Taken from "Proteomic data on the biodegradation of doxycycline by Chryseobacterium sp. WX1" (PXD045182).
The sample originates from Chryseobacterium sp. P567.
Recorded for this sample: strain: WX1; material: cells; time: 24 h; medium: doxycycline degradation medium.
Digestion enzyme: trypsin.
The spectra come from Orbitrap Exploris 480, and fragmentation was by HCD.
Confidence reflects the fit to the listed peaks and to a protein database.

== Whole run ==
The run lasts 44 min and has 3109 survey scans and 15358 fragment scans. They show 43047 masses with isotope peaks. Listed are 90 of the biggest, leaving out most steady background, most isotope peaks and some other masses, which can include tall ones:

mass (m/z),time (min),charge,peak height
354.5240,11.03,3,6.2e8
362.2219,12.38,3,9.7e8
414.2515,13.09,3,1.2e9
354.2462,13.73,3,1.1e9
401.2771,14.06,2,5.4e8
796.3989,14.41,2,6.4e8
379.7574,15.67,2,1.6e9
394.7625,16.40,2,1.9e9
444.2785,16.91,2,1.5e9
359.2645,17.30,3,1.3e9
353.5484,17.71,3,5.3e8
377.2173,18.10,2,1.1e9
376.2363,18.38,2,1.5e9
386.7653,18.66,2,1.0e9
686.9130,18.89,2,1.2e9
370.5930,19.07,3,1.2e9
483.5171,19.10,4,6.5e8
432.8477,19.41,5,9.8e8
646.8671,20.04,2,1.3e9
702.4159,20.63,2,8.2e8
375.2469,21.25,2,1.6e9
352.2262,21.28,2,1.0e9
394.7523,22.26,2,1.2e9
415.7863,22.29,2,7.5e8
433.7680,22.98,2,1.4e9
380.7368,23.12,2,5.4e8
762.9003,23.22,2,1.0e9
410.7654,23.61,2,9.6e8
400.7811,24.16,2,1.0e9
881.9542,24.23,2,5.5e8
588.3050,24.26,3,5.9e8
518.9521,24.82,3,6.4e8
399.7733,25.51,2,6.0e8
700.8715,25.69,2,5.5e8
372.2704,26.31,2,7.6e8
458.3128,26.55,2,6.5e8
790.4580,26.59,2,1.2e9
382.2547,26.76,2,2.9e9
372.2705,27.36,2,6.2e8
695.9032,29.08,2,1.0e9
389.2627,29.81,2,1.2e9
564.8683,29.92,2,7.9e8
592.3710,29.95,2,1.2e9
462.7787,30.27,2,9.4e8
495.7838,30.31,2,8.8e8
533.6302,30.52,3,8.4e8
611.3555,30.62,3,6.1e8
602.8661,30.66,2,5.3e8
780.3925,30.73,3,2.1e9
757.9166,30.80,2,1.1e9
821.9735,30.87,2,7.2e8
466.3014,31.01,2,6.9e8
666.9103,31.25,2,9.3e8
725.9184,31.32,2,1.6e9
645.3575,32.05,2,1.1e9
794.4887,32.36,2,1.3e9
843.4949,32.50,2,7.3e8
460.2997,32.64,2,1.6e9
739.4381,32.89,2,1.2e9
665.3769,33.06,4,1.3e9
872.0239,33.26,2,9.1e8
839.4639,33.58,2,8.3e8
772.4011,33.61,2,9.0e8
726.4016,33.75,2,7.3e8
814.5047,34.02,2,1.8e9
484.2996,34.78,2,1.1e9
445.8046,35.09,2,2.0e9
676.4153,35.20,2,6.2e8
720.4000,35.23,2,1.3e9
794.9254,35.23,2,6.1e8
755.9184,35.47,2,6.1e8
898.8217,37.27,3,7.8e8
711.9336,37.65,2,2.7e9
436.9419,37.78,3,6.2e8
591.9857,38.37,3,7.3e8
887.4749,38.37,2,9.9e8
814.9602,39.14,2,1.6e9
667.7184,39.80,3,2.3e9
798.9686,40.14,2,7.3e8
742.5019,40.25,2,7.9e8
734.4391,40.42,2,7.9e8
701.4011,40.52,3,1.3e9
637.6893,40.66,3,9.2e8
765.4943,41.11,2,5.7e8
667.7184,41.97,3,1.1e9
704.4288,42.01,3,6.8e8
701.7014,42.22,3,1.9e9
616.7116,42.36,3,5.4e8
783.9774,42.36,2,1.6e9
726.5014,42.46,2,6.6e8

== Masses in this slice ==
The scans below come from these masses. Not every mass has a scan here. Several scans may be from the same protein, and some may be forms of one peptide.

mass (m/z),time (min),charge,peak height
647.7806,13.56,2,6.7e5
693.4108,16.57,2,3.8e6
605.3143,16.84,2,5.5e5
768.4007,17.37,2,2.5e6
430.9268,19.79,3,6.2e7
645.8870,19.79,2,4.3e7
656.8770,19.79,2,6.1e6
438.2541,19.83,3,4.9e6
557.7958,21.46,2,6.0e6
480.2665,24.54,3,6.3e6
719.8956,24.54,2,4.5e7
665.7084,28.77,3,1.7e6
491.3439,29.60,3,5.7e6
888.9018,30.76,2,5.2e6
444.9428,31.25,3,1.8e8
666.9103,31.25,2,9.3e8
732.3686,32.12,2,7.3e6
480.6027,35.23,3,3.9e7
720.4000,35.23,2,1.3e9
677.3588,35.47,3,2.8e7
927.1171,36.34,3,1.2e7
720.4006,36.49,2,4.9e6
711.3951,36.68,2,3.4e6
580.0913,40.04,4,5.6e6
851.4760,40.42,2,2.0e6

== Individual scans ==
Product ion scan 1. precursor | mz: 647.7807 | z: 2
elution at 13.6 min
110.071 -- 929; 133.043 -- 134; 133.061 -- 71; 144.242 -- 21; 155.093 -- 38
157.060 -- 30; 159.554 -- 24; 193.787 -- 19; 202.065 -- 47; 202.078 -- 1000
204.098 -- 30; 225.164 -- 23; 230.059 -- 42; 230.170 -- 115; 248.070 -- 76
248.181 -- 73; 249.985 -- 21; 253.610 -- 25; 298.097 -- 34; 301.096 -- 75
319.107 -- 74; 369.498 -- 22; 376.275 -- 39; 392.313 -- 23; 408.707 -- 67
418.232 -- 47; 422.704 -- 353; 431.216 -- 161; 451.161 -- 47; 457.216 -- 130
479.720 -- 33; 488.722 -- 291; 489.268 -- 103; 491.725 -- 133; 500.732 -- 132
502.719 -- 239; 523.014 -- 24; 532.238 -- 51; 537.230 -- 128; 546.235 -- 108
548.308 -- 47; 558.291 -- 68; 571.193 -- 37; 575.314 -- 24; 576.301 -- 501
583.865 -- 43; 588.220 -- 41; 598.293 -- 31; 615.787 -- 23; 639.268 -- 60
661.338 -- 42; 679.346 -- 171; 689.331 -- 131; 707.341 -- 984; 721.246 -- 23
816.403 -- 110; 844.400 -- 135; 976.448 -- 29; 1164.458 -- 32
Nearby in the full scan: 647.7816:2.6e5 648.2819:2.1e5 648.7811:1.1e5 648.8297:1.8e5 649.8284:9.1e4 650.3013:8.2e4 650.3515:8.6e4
Ranked matches:
* [TMT6plex]-GMASMHC[Carbamidomethyl]SAN | 99%
Protein: Phosphoenolpyruvate carboxykinase (ATP) (pckA, A0A411DR61, Chryseobacterium indologenes)
Assigned peaks:
  110.071 imm(H)
  133.043 imm(C(cam))
  133.061 y1
  204.098 y2
  230.059 int C[Carbamidomethyl]S-H2O
  230.170 cleaved tag
  248.070 int C[Carbamidomethyl]S
  298.097 int HC[Carbamidomethyl]
  301.096 int C[Carbamidomethyl]SA-H2O
  319.107 int C[Carbamidomethyl]SA
  418.232 b2
  422.704 b6 2+
  451.161 y4
  489.268 b3
  502.719 b7 2+
  537.230 b8-H2O 2+
  546.235 b8 2+
  548.308 a4
  558.291 b4-H2O
  571.193 y5-NH3
  576.301 b4
  588.220 y5
  639.268 p-NH3 2+
  679.346 a5
  689.331 b5-H2O
  707.341 b5
  816.403 a6
  844.400 b6

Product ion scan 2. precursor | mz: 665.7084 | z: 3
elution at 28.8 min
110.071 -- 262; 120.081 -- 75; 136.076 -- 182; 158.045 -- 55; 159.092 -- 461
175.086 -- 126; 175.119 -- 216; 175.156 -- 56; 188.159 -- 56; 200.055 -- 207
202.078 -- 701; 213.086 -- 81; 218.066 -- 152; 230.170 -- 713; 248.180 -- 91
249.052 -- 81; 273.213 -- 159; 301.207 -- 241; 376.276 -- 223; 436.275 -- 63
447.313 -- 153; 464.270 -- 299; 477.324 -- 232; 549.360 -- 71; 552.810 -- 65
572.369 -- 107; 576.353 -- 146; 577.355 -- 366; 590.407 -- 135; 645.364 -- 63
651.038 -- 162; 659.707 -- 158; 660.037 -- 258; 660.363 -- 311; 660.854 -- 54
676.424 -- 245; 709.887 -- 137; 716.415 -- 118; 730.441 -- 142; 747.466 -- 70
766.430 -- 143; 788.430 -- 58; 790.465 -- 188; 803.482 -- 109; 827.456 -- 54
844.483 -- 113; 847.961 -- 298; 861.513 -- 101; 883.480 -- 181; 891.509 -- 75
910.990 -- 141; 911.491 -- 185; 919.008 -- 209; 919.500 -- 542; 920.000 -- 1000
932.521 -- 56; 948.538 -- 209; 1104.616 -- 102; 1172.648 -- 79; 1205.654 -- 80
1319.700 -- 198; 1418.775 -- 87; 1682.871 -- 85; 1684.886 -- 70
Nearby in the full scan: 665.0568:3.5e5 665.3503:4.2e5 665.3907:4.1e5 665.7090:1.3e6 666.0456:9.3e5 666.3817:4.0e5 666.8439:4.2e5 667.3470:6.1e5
Ranked matches:
* [TMT6plex]-AYLVNTGWNGTGK[TMT6plex]R | 99%
Protein: Phosphoenolpyruvate carboxykinase (ATP) (pckA, A0A411DR61, Chryseobacterium indologenes)
Assigned peaks:
  136.076 imm(Y)
  159.092 imm(W)
  175.119 y1
  230.170 cleaved tag
  273.213 a1
  301.207 b1
  436.275 a2
  464.270 b2
  549.360 a3
  552.810 y8 2+
  572.369 y3-NH3
  577.355 b3
  659.707 p-H2O 3+
  660.037 p-NH3 3+
  676.424 b4
  709.887 y11 2+
  730.441 y5-NH3
  747.466 y5
  766.430 y12 2+
  790.465 b5
  844.483 y6-NH3
  847.961 y13 2+
  861.513 y6
  891.509 b6
  948.538 b7
  1104.616 y8
  1205.654 y9
  1319.700 y10
  1418.775 y11

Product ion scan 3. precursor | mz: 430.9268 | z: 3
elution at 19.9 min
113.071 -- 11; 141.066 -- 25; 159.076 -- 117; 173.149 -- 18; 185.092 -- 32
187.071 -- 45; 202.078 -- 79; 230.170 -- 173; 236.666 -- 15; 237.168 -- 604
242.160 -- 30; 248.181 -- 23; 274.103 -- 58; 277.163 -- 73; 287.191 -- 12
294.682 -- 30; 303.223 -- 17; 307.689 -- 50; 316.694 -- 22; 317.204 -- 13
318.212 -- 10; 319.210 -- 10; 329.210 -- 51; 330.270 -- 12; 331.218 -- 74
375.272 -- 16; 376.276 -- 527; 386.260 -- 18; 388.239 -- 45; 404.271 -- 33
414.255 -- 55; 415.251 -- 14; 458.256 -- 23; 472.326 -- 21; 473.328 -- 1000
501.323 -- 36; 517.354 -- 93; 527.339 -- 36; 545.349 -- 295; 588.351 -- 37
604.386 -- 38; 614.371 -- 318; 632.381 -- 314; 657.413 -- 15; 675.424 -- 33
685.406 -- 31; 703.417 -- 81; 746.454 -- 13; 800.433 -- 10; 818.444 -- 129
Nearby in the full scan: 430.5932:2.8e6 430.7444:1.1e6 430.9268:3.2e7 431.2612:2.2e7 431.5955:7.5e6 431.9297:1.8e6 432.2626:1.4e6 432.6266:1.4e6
Ranked matches:
* [TMT6plex]-TTLSADPK[TMT6plex] | 99%
Protein: Phosphoenolpyruvate carboxykinase (ATP) (pckA, A0A411DR61, Chryseobacterium indologenes)
Assigned peaks:
  141.066 int SA-H2O
  159.076 int SA
  187.071 int AD
  230.170 cleaved tag
  237.168 y2 2+
  274.103 int SAD
  294.682 y3 2+
  303.223 a1
  331.218 b1
  376.276 y1
  404.271 a2
  414.255 b2-H2O
  473.328 y2
  517.354 a3
  527.339 b3-H2O
  545.349 b3
  588.351 y3
  604.386 a4
  614.371 b4-H2O
  632.381 b4
  675.424 a5
  685.406 b5-H2O
  703.417 b5
  800.433 b6-H2O
  818.444 b6

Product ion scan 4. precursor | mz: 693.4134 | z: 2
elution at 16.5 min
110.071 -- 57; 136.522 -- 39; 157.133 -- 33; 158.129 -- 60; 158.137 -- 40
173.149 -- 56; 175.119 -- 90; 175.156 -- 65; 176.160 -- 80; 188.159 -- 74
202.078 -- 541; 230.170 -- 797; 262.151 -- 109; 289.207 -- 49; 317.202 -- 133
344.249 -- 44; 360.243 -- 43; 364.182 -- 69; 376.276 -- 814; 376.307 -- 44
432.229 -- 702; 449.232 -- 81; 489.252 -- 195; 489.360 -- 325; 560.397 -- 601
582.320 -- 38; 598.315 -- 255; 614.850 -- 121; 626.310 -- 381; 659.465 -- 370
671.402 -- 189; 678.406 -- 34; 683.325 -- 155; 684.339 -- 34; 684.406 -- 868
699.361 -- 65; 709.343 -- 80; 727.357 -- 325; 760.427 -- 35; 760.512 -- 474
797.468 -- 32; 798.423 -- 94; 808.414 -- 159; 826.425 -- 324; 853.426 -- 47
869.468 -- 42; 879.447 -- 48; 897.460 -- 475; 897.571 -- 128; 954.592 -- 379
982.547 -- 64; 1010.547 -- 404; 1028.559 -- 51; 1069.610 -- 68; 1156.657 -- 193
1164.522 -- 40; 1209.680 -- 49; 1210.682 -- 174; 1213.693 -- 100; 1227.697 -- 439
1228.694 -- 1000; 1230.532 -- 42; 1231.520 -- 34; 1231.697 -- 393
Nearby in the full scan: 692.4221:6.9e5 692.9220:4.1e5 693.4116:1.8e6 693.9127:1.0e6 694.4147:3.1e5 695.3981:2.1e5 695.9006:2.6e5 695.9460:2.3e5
Ranked matches:
* [TMT6plex]-SDGHTVAIK[TMT6plex] | 99%
Protein: Winged helix-turn-helix transcriptional regulator (EU348_10900, A0A411DMQ8, Chryseobacterium indologenes)
Assigned peaks:
  110.071 imm(H)
  230.170 cleaved tag
  289.207 a1
  317.202 b1
  364.182 b5 2+
  376.276 y1
  432.229 b2
  449.232 b7 2+
  489.252 b3
  489.360 y2
  560.397 y3
  598.315 a4
  626.310 b4
  659.465 y4
  684.406 p-H2O 2+
  699.361 a5
  709.343 b5-H2O
  727.357 b5
  760.512 y5
  808.414 b6-H2O
  826.425 b6
  869.468 a7
  879.447 b7-H2O
  897.460 b7
  897.571 y6
  954.592 y7
  982.547 a8
  1010.547 b8
  1069.610 y8

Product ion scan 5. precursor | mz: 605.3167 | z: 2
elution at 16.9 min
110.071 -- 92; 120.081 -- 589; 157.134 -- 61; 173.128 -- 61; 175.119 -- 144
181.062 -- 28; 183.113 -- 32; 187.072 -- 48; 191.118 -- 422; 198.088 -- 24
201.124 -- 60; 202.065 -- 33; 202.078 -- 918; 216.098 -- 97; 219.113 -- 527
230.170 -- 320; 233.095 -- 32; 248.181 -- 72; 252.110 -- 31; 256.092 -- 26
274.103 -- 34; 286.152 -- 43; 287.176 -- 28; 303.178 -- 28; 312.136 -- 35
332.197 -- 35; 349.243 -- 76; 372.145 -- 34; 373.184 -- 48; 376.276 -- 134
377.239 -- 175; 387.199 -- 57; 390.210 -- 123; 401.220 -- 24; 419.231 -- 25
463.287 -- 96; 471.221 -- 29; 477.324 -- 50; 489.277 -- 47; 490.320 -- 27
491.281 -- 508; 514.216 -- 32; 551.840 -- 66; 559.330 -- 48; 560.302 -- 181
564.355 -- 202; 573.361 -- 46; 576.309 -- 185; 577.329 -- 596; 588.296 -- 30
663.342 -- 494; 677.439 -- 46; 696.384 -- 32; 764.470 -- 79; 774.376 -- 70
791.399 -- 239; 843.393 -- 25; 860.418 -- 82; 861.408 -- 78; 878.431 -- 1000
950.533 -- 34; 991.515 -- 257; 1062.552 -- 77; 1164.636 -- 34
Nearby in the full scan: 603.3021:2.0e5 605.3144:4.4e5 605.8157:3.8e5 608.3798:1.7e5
Ranked matches:
* FAISQSSVSQR | 99%
Protein: Winged helix-turn-helix transcriptional regulator (EU348_10900, A0A411DMQ8, Chryseobacterium indologenes)
Assigned peaks:
  120.081 imm(F)
  173.128 int IS-CO
  175.119 y1
  183.113 int IS-H2O
  191.118 a2
  198.088 int SQ-H2O
  201.124 int IS
  216.098 int SQ
  219.113 b2
  286.152 y2-NH3
  303.178 y2
  332.197 b3
  373.184 y3-NH3
  387.199 y7-H2O 2+
  390.210 y3
  401.220 b4-H2O
  419.231 b4
  489.277 y4
  576.309 y5
  663.342 y6
  774.376 y7-NH3
  791.399 y7
  860.418 y8-H2O
  861.408 y8-NH3
  878.431 y8
  991.515 y9
  1062.552 y10

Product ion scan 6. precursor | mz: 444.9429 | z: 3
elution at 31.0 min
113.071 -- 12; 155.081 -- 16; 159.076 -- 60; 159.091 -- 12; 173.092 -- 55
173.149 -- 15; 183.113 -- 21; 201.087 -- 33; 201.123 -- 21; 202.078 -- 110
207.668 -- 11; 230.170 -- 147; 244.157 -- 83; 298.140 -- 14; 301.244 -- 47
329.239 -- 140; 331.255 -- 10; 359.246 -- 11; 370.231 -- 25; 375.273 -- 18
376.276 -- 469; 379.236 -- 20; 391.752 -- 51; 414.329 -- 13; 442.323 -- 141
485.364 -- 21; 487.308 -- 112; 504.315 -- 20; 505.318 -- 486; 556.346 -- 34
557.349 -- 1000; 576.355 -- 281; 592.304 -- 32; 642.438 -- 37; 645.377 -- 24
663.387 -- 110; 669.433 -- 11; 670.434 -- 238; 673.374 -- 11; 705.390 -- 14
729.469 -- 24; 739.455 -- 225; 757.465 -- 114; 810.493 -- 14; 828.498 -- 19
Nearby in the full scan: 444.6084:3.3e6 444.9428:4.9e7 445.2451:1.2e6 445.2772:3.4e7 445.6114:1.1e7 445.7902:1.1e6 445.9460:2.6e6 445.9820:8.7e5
Ranked matches:
* [TMT6plex]-VIDLSAEK[TMT6plex] | 99%
Protein: Phosphoenolpyruvate carboxykinase (ATP) (pckA, A0A411DR61, Chryseobacterium indologenes)
Assigned peaks:
  159.076 int SA
  173.092 int AE-CO
  183.113 int LS-H2O
  201.087 int AE
  201.123 int LS
  230.170 cleaved tag
  244.157 y2-H2O 2+
  301.244 a1
  329.239 b1
  359.246 y1-NH3
  376.276 y1
  414.329 a2
  442.323 b2
  487.308 y2-H2O
  505.318 y2
  557.349 b3
  576.355 y3
  642.438 a4
  645.377 y4-H2O
  663.387 y4
  670.434 b4
  729.469 a5
  739.455 b5-H2O
  757.465 b5
  810.493 b6-H2O
  828.498 b6

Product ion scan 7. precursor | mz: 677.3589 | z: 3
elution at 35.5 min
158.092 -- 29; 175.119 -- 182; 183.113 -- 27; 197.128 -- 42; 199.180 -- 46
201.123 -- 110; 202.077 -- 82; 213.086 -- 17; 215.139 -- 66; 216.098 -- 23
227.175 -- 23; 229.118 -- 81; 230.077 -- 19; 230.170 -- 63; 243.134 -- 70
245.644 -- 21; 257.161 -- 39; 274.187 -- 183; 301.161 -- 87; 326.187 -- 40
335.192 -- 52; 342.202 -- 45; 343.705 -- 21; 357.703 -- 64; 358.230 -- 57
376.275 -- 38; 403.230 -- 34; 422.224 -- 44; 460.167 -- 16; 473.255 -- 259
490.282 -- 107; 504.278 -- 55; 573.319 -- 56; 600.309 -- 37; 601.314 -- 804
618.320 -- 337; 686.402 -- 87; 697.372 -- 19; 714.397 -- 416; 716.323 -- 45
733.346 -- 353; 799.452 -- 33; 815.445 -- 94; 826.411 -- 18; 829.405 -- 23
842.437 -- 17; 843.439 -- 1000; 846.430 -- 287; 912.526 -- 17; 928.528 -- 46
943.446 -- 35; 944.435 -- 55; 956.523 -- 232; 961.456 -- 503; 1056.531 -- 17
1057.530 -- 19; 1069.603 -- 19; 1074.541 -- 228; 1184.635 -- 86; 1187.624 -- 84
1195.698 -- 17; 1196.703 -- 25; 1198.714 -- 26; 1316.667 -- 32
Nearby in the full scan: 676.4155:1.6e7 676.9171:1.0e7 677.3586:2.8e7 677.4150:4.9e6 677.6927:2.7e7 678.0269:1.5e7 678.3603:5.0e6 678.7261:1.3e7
Ranked matches:
* [TMT6plex]-QDQIEILDIDNTEVR | 99%
Protein: methylmalonyl-CoA mutase (EU348_13470, A0A411DP90, Chryseobacterium indologenes)
Assigned peaks:
  158.092 y1-NH3
  175.119 y1
  199.180 int IL-CO
  201.123 int LD-CO
  215.139 int IE-CO
  216.098 int NT
  227.175 int IL
  229.118 int LD
  230.077 int DN
  230.170 cleaved tag
  243.134 int IE
  257.161 y2-NH3
  274.187 y2
  342.202 int ILD
  358.230 b1
  403.230 y3
  460.167 int DNTE
  473.255 b2
  504.278 y4
  573.319 a3
  600.309 y5-H2O
  601.314 b3
  618.320 y5
  686.402 a4
  697.372 b4-NH3
  714.397 b4
  716.323 y6-NH3
  733.346 y6
  815.445 a5
  826.411 b5-NH3
  829.405 y7-NH3
  843.439 b5
  846.430 y7
  928.528 a6
  943.446 y8-H2O
  944.435 y8-NH3
  956.523 b6
  961.456 y8
  1056.531 y9-H2O
  1057.530 y9-H2O isotope
  1069.603 b7
  1074.541 y9
  1184.635 b8
  1187.624 y10
  1316.667 y11

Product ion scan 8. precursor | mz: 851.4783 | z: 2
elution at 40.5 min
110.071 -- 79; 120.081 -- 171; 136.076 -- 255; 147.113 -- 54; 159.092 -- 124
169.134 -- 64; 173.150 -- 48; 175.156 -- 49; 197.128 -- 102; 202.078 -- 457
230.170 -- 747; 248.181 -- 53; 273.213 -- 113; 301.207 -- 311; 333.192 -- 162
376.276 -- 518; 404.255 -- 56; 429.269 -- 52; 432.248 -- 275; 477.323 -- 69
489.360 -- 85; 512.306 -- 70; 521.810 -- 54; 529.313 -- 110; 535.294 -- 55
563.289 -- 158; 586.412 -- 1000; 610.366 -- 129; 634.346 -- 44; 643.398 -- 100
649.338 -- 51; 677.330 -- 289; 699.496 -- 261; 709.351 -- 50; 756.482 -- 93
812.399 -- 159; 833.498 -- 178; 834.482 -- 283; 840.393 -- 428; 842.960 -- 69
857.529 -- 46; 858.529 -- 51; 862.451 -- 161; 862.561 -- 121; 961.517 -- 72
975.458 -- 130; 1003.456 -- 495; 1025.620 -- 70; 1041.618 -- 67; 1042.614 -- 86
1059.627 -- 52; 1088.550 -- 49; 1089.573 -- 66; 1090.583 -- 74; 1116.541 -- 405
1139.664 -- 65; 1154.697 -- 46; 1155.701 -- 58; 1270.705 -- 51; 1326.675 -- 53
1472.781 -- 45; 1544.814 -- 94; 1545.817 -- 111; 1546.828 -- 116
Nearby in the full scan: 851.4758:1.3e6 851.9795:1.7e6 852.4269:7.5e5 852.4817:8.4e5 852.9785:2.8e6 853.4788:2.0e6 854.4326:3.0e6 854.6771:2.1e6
Ranked matches:
* [TMT6plex]-AMMNYYLPLK[TMT6plex] | 99%
Protein: Phosphoenolpyruvate carboxykinase (ATP) (pckA, A0A411DR61, Chryseobacterium indologenes)
Assigned peaks:
  136.076 imm(Y)
  230.170 cleaved tag
  273.213 a1
  301.207 b1
  376.276 y1
  404.255 a2
  432.248 b2
  489.360 y2
  535.294 a3
  563.289 b3
  586.412 y3
  649.338 a4
  677.330 b4
  699.496 y4
  812.399 a5
  840.393 b5
  842.960 p-NH3 2+
  862.561 y5
  975.458 a6
  1003.456 b6
  1025.620 y6
  1088.550 a7
  1116.541 b7
  1139.664 y7
  1270.705 y8
  1326.675 b9

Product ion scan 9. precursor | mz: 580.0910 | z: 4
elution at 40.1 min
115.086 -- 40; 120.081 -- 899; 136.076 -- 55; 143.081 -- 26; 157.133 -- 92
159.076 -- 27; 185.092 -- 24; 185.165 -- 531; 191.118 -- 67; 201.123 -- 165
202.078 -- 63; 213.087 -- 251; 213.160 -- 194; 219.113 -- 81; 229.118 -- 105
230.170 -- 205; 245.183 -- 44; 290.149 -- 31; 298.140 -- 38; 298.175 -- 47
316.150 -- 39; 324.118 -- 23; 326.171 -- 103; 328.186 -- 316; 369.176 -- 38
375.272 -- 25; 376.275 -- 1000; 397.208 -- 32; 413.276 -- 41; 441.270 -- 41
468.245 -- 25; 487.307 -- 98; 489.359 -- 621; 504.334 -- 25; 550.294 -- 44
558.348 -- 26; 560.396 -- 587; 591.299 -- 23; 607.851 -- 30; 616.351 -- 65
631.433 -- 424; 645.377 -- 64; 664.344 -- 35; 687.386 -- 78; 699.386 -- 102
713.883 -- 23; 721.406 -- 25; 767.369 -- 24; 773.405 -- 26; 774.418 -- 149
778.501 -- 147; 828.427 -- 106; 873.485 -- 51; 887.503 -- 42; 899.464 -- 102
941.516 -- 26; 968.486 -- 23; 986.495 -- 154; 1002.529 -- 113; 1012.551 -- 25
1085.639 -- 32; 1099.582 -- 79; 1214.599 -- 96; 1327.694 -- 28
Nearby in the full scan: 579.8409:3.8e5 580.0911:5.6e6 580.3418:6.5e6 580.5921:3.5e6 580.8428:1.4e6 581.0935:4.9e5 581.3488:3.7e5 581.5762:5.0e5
Ranked matches:
* VIDLSAEK[TMT6plex]EPDIFAAIK[TMT6plex] | 99%
Protein: Phosphoenolpyruvate carboxykinase (ATP) (pckA, A0A411DR61, Chryseobacterium indologenes)
Assigned peaks:
  115.086 int AA-CO
  120.081 imm(F)
  143.081 int AA
  159.076 int SA
  185.092 int PD-CO
  185.165 a2
  191.118 int FA-CO
  201.123 int LS
  213.087 int PD
  213.160 b2
  219.113 int FA
  229.118 int ID
  230.170 cleaved tag
  245.183 y2 2+
  290.149 int FAA
  298.140 int DLS-H2O
  316.150 int DLS
  326.171 int PDI
  328.186 b3
  376.275 y1
  413.276 a4
  441.270 b4
  487.307 int EK[TMT6plex]
  489.359 y2
  558.348 int AEK[TMT6plex]
  560.396 y3
  616.351 int EK[TMT6plex]E
  631.433 y4
  645.377 int SAEK[TMT6plex]
  687.386 int AEK[TMT6plex]E
  699.386 int K[TMT6plex]EPD
  713.883 b11 2+
  778.501 y5
  1085.639 b8

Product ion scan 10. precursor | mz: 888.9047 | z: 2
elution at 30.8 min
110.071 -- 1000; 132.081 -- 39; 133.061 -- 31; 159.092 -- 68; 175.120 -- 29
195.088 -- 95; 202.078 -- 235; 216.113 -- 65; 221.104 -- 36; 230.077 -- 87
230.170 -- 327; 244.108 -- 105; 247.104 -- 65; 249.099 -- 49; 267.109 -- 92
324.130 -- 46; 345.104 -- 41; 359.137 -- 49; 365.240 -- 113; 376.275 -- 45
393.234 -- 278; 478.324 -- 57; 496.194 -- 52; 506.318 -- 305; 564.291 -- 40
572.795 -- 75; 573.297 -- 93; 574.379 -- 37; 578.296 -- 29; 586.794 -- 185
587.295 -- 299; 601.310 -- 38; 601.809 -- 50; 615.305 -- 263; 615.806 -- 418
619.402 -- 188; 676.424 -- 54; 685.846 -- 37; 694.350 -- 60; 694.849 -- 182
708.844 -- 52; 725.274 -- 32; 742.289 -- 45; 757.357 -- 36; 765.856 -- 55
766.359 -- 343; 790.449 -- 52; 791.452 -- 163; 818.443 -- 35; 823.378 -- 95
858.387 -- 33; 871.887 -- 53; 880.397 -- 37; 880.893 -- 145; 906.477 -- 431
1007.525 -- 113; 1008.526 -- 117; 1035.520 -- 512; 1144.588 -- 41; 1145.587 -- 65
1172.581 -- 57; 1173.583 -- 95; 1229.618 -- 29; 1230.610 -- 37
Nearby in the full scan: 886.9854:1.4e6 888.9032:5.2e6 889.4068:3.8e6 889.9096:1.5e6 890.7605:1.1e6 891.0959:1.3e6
Ranked matches:
* [TMT6plex]-YLIGDDEHGWDNN | 99%
Protein: Phosphoenolpyruvate carboxykinase (ATP) (pckA, A0A411DR61, Chryseobacterium indologenes)
Assigned peaks:
  110.071 imm(H)
  133.061 y1
  159.092 imm(W)
  195.088 int HG
  216.113 int GW-CO
  230.077 y2-NH3
  230.170 cleaved tag
  244.108 int GW
  247.104 y2
  249.099 int EH-H2O
  267.109 int EH
  324.130 int EHG
  345.104 y3-NH3
  359.137 int GWD
  365.240 a1
  393.234 b1
  478.324 a2
  496.194 int HGWD
  506.318 b2
  586.794 b8 2+
  615.305 b9 2+
  619.402 b3
  676.424 b4
  742.289 y6
  765.856 b11 2+
  791.452 b5
  880.397 p-NH3 2+
  906.477 b6
  1007.525 a7
  1008.526 a7 isotope
  1035.520 b7
  1144.588 a8
  1172.581 b8

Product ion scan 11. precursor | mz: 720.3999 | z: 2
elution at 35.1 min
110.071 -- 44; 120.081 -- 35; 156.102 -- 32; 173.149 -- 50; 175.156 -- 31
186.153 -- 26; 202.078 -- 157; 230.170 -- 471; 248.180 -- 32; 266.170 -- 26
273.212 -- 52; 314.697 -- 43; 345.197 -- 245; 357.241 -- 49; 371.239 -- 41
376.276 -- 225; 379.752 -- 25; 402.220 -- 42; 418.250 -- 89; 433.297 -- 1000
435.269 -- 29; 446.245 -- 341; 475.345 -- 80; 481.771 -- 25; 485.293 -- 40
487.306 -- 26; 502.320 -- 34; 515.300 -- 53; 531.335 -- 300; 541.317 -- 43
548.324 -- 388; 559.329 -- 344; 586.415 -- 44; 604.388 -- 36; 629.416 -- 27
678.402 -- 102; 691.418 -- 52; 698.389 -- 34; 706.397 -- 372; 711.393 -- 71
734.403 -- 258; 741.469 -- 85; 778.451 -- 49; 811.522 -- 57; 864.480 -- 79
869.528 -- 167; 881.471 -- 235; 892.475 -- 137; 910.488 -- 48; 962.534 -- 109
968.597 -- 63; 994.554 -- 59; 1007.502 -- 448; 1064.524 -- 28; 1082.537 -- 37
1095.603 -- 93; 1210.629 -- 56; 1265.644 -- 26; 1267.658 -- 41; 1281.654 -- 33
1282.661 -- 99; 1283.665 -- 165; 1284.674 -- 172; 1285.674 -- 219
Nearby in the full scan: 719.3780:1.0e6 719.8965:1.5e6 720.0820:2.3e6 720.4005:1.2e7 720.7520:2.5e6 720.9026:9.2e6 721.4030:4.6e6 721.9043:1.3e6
Ranked matches:
* [TMT6plex]-DTIFWDGK[TMT6plex] | 99%
Protein: Phosphoenolpyruvate carboxykinase (ATP) (pckA, A0A411DR61, Chryseobacterium indologenes)
Assigned peaks:
  120.081 imm(F)
  230.170 cleaved tag
  345.197 b1
  376.276 y1
  418.250 a2
  433.297 y2
  446.245 b2
  531.335 a3
  541.317 b3-H2O
  548.324 y3
  559.329 b3
  678.402 a4
  706.397 b4
  711.393 p-H2O 2+
  734.403 y4
  864.480 a5
  881.471 y5
  892.475 b5
  994.554 y6
  1007.502 b6
  1064.524 b7
  1095.603 y7

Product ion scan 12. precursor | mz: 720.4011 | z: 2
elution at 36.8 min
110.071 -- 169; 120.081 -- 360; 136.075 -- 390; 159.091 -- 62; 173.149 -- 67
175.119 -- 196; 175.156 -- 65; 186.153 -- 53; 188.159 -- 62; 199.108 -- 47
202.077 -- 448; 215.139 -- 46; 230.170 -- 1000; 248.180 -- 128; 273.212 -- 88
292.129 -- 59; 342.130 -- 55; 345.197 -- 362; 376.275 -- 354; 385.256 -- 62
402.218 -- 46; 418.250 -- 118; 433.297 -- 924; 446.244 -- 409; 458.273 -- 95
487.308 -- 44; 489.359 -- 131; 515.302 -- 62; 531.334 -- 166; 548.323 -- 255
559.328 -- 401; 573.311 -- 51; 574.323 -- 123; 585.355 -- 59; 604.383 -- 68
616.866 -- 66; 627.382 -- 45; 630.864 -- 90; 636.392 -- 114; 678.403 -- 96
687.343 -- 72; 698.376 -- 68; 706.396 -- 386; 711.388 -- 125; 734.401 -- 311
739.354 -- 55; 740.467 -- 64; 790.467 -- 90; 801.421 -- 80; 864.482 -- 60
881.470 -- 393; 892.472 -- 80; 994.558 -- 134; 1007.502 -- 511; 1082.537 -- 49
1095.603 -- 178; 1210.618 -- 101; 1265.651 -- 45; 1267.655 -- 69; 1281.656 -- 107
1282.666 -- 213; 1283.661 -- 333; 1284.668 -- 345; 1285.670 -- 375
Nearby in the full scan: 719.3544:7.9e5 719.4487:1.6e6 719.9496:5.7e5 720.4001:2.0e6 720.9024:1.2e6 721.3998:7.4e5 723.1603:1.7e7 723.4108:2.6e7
The same precursor as scan 11, but 2 min later. The peaks in common include that scan's b6, y1, y2, y3, y4, y5, y6 and y7.
Ranked matches:
* [TMT6plex]-DTIFWDGK[TMT6plex] | 99%
Protein: Phosphoenolpyruvate carboxykinase (ATP) (pckA, A0A411DR61, Chryseobacterium indologenes)
Assigned peaks:
  120.081 imm(F)
  159.091 imm(W)
  215.139 int TI
  230.170 cleaved tag
  345.197 b1
  376.275 y1
  418.250 a2
  433.297 y2
  446.244 b2
  531.334 a3
  548.323 y3
  559.328 b3
  678.403 a4
  706.396 b4
  711.388 p-H2O 2+
  734.401 y4
  864.482 a5
  881.470 y5
  892.472 b5
  994.558 y6
  1007.502 b6
  1095.603 y7

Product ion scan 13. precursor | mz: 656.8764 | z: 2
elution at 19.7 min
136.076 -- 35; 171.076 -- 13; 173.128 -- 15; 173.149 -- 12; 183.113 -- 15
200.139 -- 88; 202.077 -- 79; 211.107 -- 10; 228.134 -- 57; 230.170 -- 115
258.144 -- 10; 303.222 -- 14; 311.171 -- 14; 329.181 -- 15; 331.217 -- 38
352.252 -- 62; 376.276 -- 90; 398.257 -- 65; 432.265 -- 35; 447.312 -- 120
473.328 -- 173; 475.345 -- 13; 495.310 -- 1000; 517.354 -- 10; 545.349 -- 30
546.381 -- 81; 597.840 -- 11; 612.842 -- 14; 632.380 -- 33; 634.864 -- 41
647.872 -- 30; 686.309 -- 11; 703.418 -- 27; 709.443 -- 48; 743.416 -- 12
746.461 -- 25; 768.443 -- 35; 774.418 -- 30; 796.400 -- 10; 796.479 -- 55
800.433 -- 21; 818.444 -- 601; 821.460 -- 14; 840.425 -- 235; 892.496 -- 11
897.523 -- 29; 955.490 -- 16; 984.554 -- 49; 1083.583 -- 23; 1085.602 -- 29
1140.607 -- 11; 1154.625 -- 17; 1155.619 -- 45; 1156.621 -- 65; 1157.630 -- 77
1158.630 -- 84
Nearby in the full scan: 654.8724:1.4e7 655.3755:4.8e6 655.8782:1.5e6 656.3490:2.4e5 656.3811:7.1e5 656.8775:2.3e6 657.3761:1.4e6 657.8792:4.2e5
Against scan 3, the neutral mass is about 21.98 Da heavier. Recurring here: scan 3's b1, b3, b4, b5, y1 and y2. Shifted by that mass: scan 3's b6 to 840.425.
Ranked matches:
* [TMT6plex]-TTLSADPK[TMT6plex], carrying a sodium ion in place of a proton (+21.982 Da) at an undetermined site | 90%
Protein: Phosphoenolpyruvate carboxykinase (ATP) (pckA, A0A411DR61, Chryseobacterium indologenes)
Assigned peaks:
  230.170 cleaved tag
  303.222 a1
  331.217 b1
  376.276 y1
  432.265 b2
  473.328 y2
  517.354 a3
  545.349 b3
  632.380 b4
  647.872 p-H2O 2+
  703.418 b5
  840.425 b6

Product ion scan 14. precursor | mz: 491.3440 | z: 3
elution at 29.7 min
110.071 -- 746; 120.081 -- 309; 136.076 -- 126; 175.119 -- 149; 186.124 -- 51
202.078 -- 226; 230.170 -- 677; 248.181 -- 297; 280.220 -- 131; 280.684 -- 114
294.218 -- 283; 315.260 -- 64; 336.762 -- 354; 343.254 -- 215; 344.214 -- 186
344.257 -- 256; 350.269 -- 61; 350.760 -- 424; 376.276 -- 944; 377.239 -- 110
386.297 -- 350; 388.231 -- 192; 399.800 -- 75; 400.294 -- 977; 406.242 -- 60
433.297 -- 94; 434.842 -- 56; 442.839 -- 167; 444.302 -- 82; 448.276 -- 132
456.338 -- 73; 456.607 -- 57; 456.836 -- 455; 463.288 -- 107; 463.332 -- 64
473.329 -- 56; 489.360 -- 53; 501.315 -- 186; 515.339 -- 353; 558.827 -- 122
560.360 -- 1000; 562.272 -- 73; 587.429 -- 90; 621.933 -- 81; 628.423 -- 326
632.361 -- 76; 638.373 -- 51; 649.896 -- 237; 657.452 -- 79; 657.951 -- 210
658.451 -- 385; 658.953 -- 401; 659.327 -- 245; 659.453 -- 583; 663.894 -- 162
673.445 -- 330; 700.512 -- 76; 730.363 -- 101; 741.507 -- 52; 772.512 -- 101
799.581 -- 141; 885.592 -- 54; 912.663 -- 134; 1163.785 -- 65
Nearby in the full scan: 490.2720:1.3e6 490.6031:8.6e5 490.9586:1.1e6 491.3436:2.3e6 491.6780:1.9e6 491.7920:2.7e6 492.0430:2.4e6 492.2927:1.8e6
Ranked matches:
* [TMT6plex]-K[TMT6plex]IVLPSK[TMT6plex] | 95%
Protein: Phosphoenolpyruvate carboxykinase (ATP) (pckA, A0A411DR61, Chryseobacterium indologenes)
Assigned peaks:
  230.170 cleaved tag
  280.684 y3 2+
  294.218 b1 2+
  350.760 b2 2+
  376.276 y1
  400.294 b3 2+
  456.836 b4 2+
  560.360 y3
  587.429 b1
  673.445 y4
  700.512 b2
  772.512 y5
  799.581 b3
  885.592 y6
  912.663 b4

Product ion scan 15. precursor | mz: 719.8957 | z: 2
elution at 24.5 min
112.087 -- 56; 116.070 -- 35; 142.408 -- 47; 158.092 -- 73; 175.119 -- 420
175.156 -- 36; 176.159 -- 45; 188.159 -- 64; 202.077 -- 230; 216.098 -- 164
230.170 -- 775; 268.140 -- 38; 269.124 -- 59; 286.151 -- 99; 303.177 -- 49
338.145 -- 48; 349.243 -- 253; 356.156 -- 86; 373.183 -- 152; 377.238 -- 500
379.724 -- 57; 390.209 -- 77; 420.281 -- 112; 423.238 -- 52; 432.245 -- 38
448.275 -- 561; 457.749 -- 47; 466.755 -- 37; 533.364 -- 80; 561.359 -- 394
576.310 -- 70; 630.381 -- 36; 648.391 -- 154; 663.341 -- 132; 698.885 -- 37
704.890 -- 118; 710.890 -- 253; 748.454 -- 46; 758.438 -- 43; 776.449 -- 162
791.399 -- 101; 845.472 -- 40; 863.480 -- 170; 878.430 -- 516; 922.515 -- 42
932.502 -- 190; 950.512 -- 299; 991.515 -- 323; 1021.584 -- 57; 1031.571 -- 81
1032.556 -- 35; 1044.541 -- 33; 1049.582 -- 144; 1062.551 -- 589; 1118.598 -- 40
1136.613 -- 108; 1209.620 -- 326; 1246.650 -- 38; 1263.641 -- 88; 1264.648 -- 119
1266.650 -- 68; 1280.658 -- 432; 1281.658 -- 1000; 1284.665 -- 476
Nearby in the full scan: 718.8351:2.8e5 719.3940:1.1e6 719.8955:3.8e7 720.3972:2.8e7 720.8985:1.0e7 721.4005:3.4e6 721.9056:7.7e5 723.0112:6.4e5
Relative to scan 5, the neutral mass is about 229.16 Da heavier. Shared peaks include that scan's y2, y3, y5, y6, y7, y8, y9 and y10. Shifted by that mass: scan 5's b2 to 448.275, b3 to 561.359, b4 to 648.391.
Ranked matches:
* [TMT6plex]-FAISQSSVSQR | 99%
Protein: Winged helix-turn-helix transcriptional regulator (EU348_10900, A0A411DMQ8, Chryseobacterium indologenes)
Assigned peaks:
  112.087 imm(R-NH3)
  158.092 y1-NH3
  175.119 y1
  216.098 int SQ
  230.170 cleaved tag
  286.151 y2-NH3
  303.177 y2
  349.243 a1
  373.183 y3-NH3
  377.238 b1
  390.209 y3
  420.281 a2
  448.275 b2
  533.364 a3
  561.359 b3
  576.310 y5
  630.381 b4-H2O
  648.391 b4
  663.341 y6
  710.890 p-H2O 2+
  748.454 a5
  758.438 b5-H2O
  776.449 b5
  791.399 y7
  845.472 b6-H2O
  863.480 b6
  878.430 y8
  922.515 a7
  932.502 b7-H2O
  950.512 b7
  991.515 y9
  1021.584 a8
  1031.571 b8-H2O
  1032.556 b8-NH3
  1044.541 y10-H2O
  1049.582 b8
  1062.551 y10
  1118.598 b9-H2O
  1136.613 b9
  1246.650 b10-H2O

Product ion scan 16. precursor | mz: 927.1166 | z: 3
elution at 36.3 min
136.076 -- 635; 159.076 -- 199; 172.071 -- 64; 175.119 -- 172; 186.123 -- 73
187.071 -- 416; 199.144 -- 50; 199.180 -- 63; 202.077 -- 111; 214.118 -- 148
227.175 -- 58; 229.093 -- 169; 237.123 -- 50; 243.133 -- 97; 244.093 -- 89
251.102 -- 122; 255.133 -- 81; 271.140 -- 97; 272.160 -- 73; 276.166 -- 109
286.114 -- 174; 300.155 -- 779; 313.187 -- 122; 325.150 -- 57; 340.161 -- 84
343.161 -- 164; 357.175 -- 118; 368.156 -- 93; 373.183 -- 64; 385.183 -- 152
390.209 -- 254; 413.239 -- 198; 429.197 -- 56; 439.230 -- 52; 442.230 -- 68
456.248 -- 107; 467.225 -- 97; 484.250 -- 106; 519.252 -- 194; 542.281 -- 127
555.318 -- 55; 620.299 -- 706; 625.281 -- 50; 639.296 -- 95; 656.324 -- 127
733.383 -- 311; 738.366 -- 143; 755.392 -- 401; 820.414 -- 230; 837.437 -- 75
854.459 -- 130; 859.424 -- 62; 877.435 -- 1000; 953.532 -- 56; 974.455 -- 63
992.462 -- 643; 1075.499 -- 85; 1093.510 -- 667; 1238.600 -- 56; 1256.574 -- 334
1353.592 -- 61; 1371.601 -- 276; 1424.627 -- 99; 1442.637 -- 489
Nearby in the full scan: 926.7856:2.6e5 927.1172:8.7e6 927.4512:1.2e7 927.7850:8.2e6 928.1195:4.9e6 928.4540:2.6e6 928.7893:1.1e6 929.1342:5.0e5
Ranked matches:
* DALLENVVVNNGVADYTDGSITENTR | 99%
Protein: Phosphoenolpyruvate carboxykinase (ATP) (pckA, A0A411DR61, Chryseobacterium indologenes)
Assigned peaks:
  136.076 imm(Y)
  159.076 a2
  172.071 int NG
  175.119 y1
  186.123 int NV-CO
  187.071 b2
  199.144 int VV
  199.180 int LL-CO
  214.118 int NV
  227.175 int LL
  229.093 int NN
  243.133 int LE
  244.093 int EN
  271.140 int NGV
  272.160 a3
  276.166 y2
  286.114 int NNG
  300.155 b3
  313.187 int NVV
  325.150 int ENV-H2O
  343.161 int ENV
  357.175 int LEN
  373.183 y3-NH3
  385.183 int VNNG
  390.209 y3
  413.239 b4
  442.230 int ENVV
  456.248 int LENV
  519.252 y4
  542.281 b5
  620.299 y5
  639.296 b6-NH3
  656.324 b6
  733.383 y6
  738.366 b7-NH3
  755.392 b7
  820.414 y7
  837.437 b8-NH3
  854.459 b8
  859.424 y8-H2O
  877.435 y8
  953.532 b9
  974.455 y9-H2O
  992.462 y9
  1075.499 y10-H2O
  1093.510 y10
  1256.574 y11
  1353.592 y12-H2O
  1371.601 y12
  1424.627 y13-H2O
  1442.637 y13

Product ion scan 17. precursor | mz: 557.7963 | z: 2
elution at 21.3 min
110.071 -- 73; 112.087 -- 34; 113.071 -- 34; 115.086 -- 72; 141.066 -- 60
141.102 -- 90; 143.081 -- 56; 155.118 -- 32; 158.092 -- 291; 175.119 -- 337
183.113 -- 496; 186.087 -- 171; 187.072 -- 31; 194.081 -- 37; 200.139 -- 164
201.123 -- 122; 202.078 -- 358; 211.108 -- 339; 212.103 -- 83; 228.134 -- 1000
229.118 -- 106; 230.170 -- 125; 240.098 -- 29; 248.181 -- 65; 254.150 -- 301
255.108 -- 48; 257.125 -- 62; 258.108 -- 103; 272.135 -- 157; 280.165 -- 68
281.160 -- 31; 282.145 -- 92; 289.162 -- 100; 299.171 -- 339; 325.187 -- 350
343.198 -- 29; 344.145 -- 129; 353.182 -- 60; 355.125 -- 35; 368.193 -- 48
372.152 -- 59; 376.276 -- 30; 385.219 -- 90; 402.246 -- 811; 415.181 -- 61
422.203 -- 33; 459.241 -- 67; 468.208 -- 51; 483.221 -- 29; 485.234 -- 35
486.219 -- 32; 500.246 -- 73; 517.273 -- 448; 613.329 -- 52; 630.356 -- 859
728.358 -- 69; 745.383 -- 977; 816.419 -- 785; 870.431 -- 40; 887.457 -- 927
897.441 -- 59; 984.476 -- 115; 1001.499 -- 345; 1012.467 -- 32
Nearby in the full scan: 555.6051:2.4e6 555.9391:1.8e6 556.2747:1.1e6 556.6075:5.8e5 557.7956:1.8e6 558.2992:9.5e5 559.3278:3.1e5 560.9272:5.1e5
Ranked matches:
* LNAADIDLNR | 99%
Protein: Peptidase M14 (EU348_02670, A0A411DIB6, Chryseobacterium indologenes)
Assigned peaks:
  112.087 imm(R-NH3)
  115.086 int AA-CO
  143.081 int AA
  158.092 y1-NH3
  175.119 y1
  186.087 int NA
  187.072 int AD
  200.139 a2
  201.123 int DI-CO
  211.108 b2-NH3
  228.134 b2
  229.118 int DI
  257.125 int NAA
  258.108 int AAD
  272.135 y2-NH3
  281.160 b3-H2O
  282.145 b3-NH3
  289.162 y2
  299.171 b3
  344.145 int DID
  353.182 b4-NH3
  372.152 int NAAD
  385.219 y3-NH3
  402.246 y3
  415.181 int ADID
  468.208 b5-NH3
  485.234 b5
  500.246 y4-NH3
  517.273 y4
  613.329 y5-NH3
  630.356 y5
  728.358 y6-NH3
  745.383 y6
  816.419 y7
  870.431 y8-NH3
  887.457 y8
  984.476 y9-NH3
  1001.499 y9

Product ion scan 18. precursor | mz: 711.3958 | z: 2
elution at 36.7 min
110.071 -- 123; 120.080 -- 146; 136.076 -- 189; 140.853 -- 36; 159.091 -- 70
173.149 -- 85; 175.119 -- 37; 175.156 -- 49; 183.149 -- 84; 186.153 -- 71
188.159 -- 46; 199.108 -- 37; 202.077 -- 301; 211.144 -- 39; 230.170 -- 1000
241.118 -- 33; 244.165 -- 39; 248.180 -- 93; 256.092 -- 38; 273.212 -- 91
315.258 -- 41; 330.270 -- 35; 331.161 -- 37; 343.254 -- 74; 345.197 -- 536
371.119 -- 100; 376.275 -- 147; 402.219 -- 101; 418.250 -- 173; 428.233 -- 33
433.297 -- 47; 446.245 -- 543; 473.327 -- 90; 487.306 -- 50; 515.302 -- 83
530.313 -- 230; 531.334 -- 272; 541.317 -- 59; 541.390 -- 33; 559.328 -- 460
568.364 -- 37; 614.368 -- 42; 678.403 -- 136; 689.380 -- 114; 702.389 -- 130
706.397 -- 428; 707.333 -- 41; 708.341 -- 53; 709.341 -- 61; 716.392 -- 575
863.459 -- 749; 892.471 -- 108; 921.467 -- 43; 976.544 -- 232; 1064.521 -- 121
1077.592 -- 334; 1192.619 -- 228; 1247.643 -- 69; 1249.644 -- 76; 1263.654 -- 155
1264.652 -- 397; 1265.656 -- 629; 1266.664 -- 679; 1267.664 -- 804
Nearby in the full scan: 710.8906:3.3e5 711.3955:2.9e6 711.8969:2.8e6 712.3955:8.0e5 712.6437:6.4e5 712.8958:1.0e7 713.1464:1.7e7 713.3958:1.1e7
Relative to scan 11, the neutral mass is about 18.01 Da lighter. Shared peaks include that scan's b1, b2, b3, b4, b5, y1 and y2. Moved by the same mass: scan 11's y3 to 530.313, y4 to 716.392, y5 to 863.459, y6 to 976.544, y7 to 1077.592.
Ranked matches:
* [TMT6plex]-DTIFWD[Dehydrated]GK[TMT6plex] | 90%
Protein: Phosphoenolpyruvate carboxykinase (ATP) (pckA, A0A411DR61, Chryseobacterium indologenes)
Assigned peaks:
  120.080 imm(F)
  159.091 imm(W)
  230.170 cleaved tag
  345.197 b1
  376.275 y1
  418.250 a2
  428.233 b2-H2O
  433.297 y2
  446.245 b2
  530.313 y3
  531.334 a3
  541.317 b3-H2O
  559.328 b3
  678.403 a4
  702.389 p-H2O 2+
  706.397 b4
  716.392 y4
  863.459 y5
  892.471 b5
  976.544 y6
  1077.592 y7

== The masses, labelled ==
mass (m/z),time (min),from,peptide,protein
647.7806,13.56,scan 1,[TMT6plex]-GMASMHC[Carbamidomethyl]SAN,pckA
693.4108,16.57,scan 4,[TMT6plex]-SDGHTVAIK[TMT6plex],Winged helix-turn-helix transcriptional regulator (A0A411DMQ8)
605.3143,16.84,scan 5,FAISQSSVSQR,Winged helix-turn-helix transcriptional regulator (A0A411DMQ8)
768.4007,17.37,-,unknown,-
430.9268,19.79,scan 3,[TMT6plex]-TTLSADPK[TMT6plex],pckA
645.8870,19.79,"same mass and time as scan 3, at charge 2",[TMT6plex]-TTLSADPK[TMT6plex],pckA
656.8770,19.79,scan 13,[TMT6plex]-TTLSADPK[TMT6plex] + a sodium ion in place of a proton (+21.982 Da) (site open),pckA
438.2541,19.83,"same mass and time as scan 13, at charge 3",[TMT6plex]-TTLSADPK[TMT6plex] + a sodium ion in place of a proton (+21.982 Da) (site open),pckA
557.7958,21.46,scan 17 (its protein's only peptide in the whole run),LNAADIDLNR,Peptidase M14 (A0A411DIB6) (rests on one peptide)
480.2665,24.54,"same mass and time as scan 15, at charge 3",[TMT6plex]-FAISQSSVSQR,Winged helix-turn-helix transcriptional regulator (A0A411DMQ8)
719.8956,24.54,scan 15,[TMT6plex]-FAISQSSVSQR,Winged helix-turn-helix transcriptional regulator (A0A411DMQ8)
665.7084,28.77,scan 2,[TMT6plex]-AYLVNTGWNGTGK[TMT6plex]R,pckA
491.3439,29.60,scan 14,[TMT6plex]-K[TMT6plex]IVLPSK[TMT6plex],pckA
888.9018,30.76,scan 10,[TMT6plex]-YLIGDDEHGWDNN,pckA
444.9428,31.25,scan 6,[TMT6plex]-VIDLSAEK[TMT6plex],pckA
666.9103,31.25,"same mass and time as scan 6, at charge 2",[TMT6plex]-VIDLSAEK[TMT6plex],pckA
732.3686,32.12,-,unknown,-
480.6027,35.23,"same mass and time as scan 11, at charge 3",[TMT6plex]-DTIFWDGK[TMT6plex],pckA
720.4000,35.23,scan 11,[TMT6plex]-DTIFWDGK[TMT6plex],pckA
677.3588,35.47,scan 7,[TMT6plex]-QDQIEILDIDNTEVR,methylmalonyl-CoA mutase (A0A411DP90)
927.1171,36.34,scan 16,DALLENVVVNNGVADYTDGSITENTR,pckA
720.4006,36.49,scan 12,[TMT6plex]-DTIFWDGK[TMT6plex],pckA
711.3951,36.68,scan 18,[TMT6plex]-DTIFWD[Dehydrated]GK[TMT6plex],pckA
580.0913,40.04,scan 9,VIDLSAEK[TMT6plex]EPDIFAAIK[TMT6plex],pckA
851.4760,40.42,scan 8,[TMT6plex]-AMMNYYLPLK[TMT6plex],pckA

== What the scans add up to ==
- Scans 1, 2, 3, 6, 8, 9, 10, 11, 12, 13, 14, 16 and 18: 10 peptides of Phosphoenolpyruvate carboxykinase (ATP) (pckA, A0A411DR61, Chryseobacterium indologenes). These scans cover residues 78-85, 212-231, 250-257, 259-271, 284-300, 302-327, 337-343 and 429-442 of its 538 residues.
- Scans 4, 5 and 15: 2 peptides of Winged helix-turn-helix transcriptional regulator (EU348_10900, A0A411DMQ8, Chryseobacterium indologenes). These scans cover residues 110-118 and 168-178 of its 201 residues.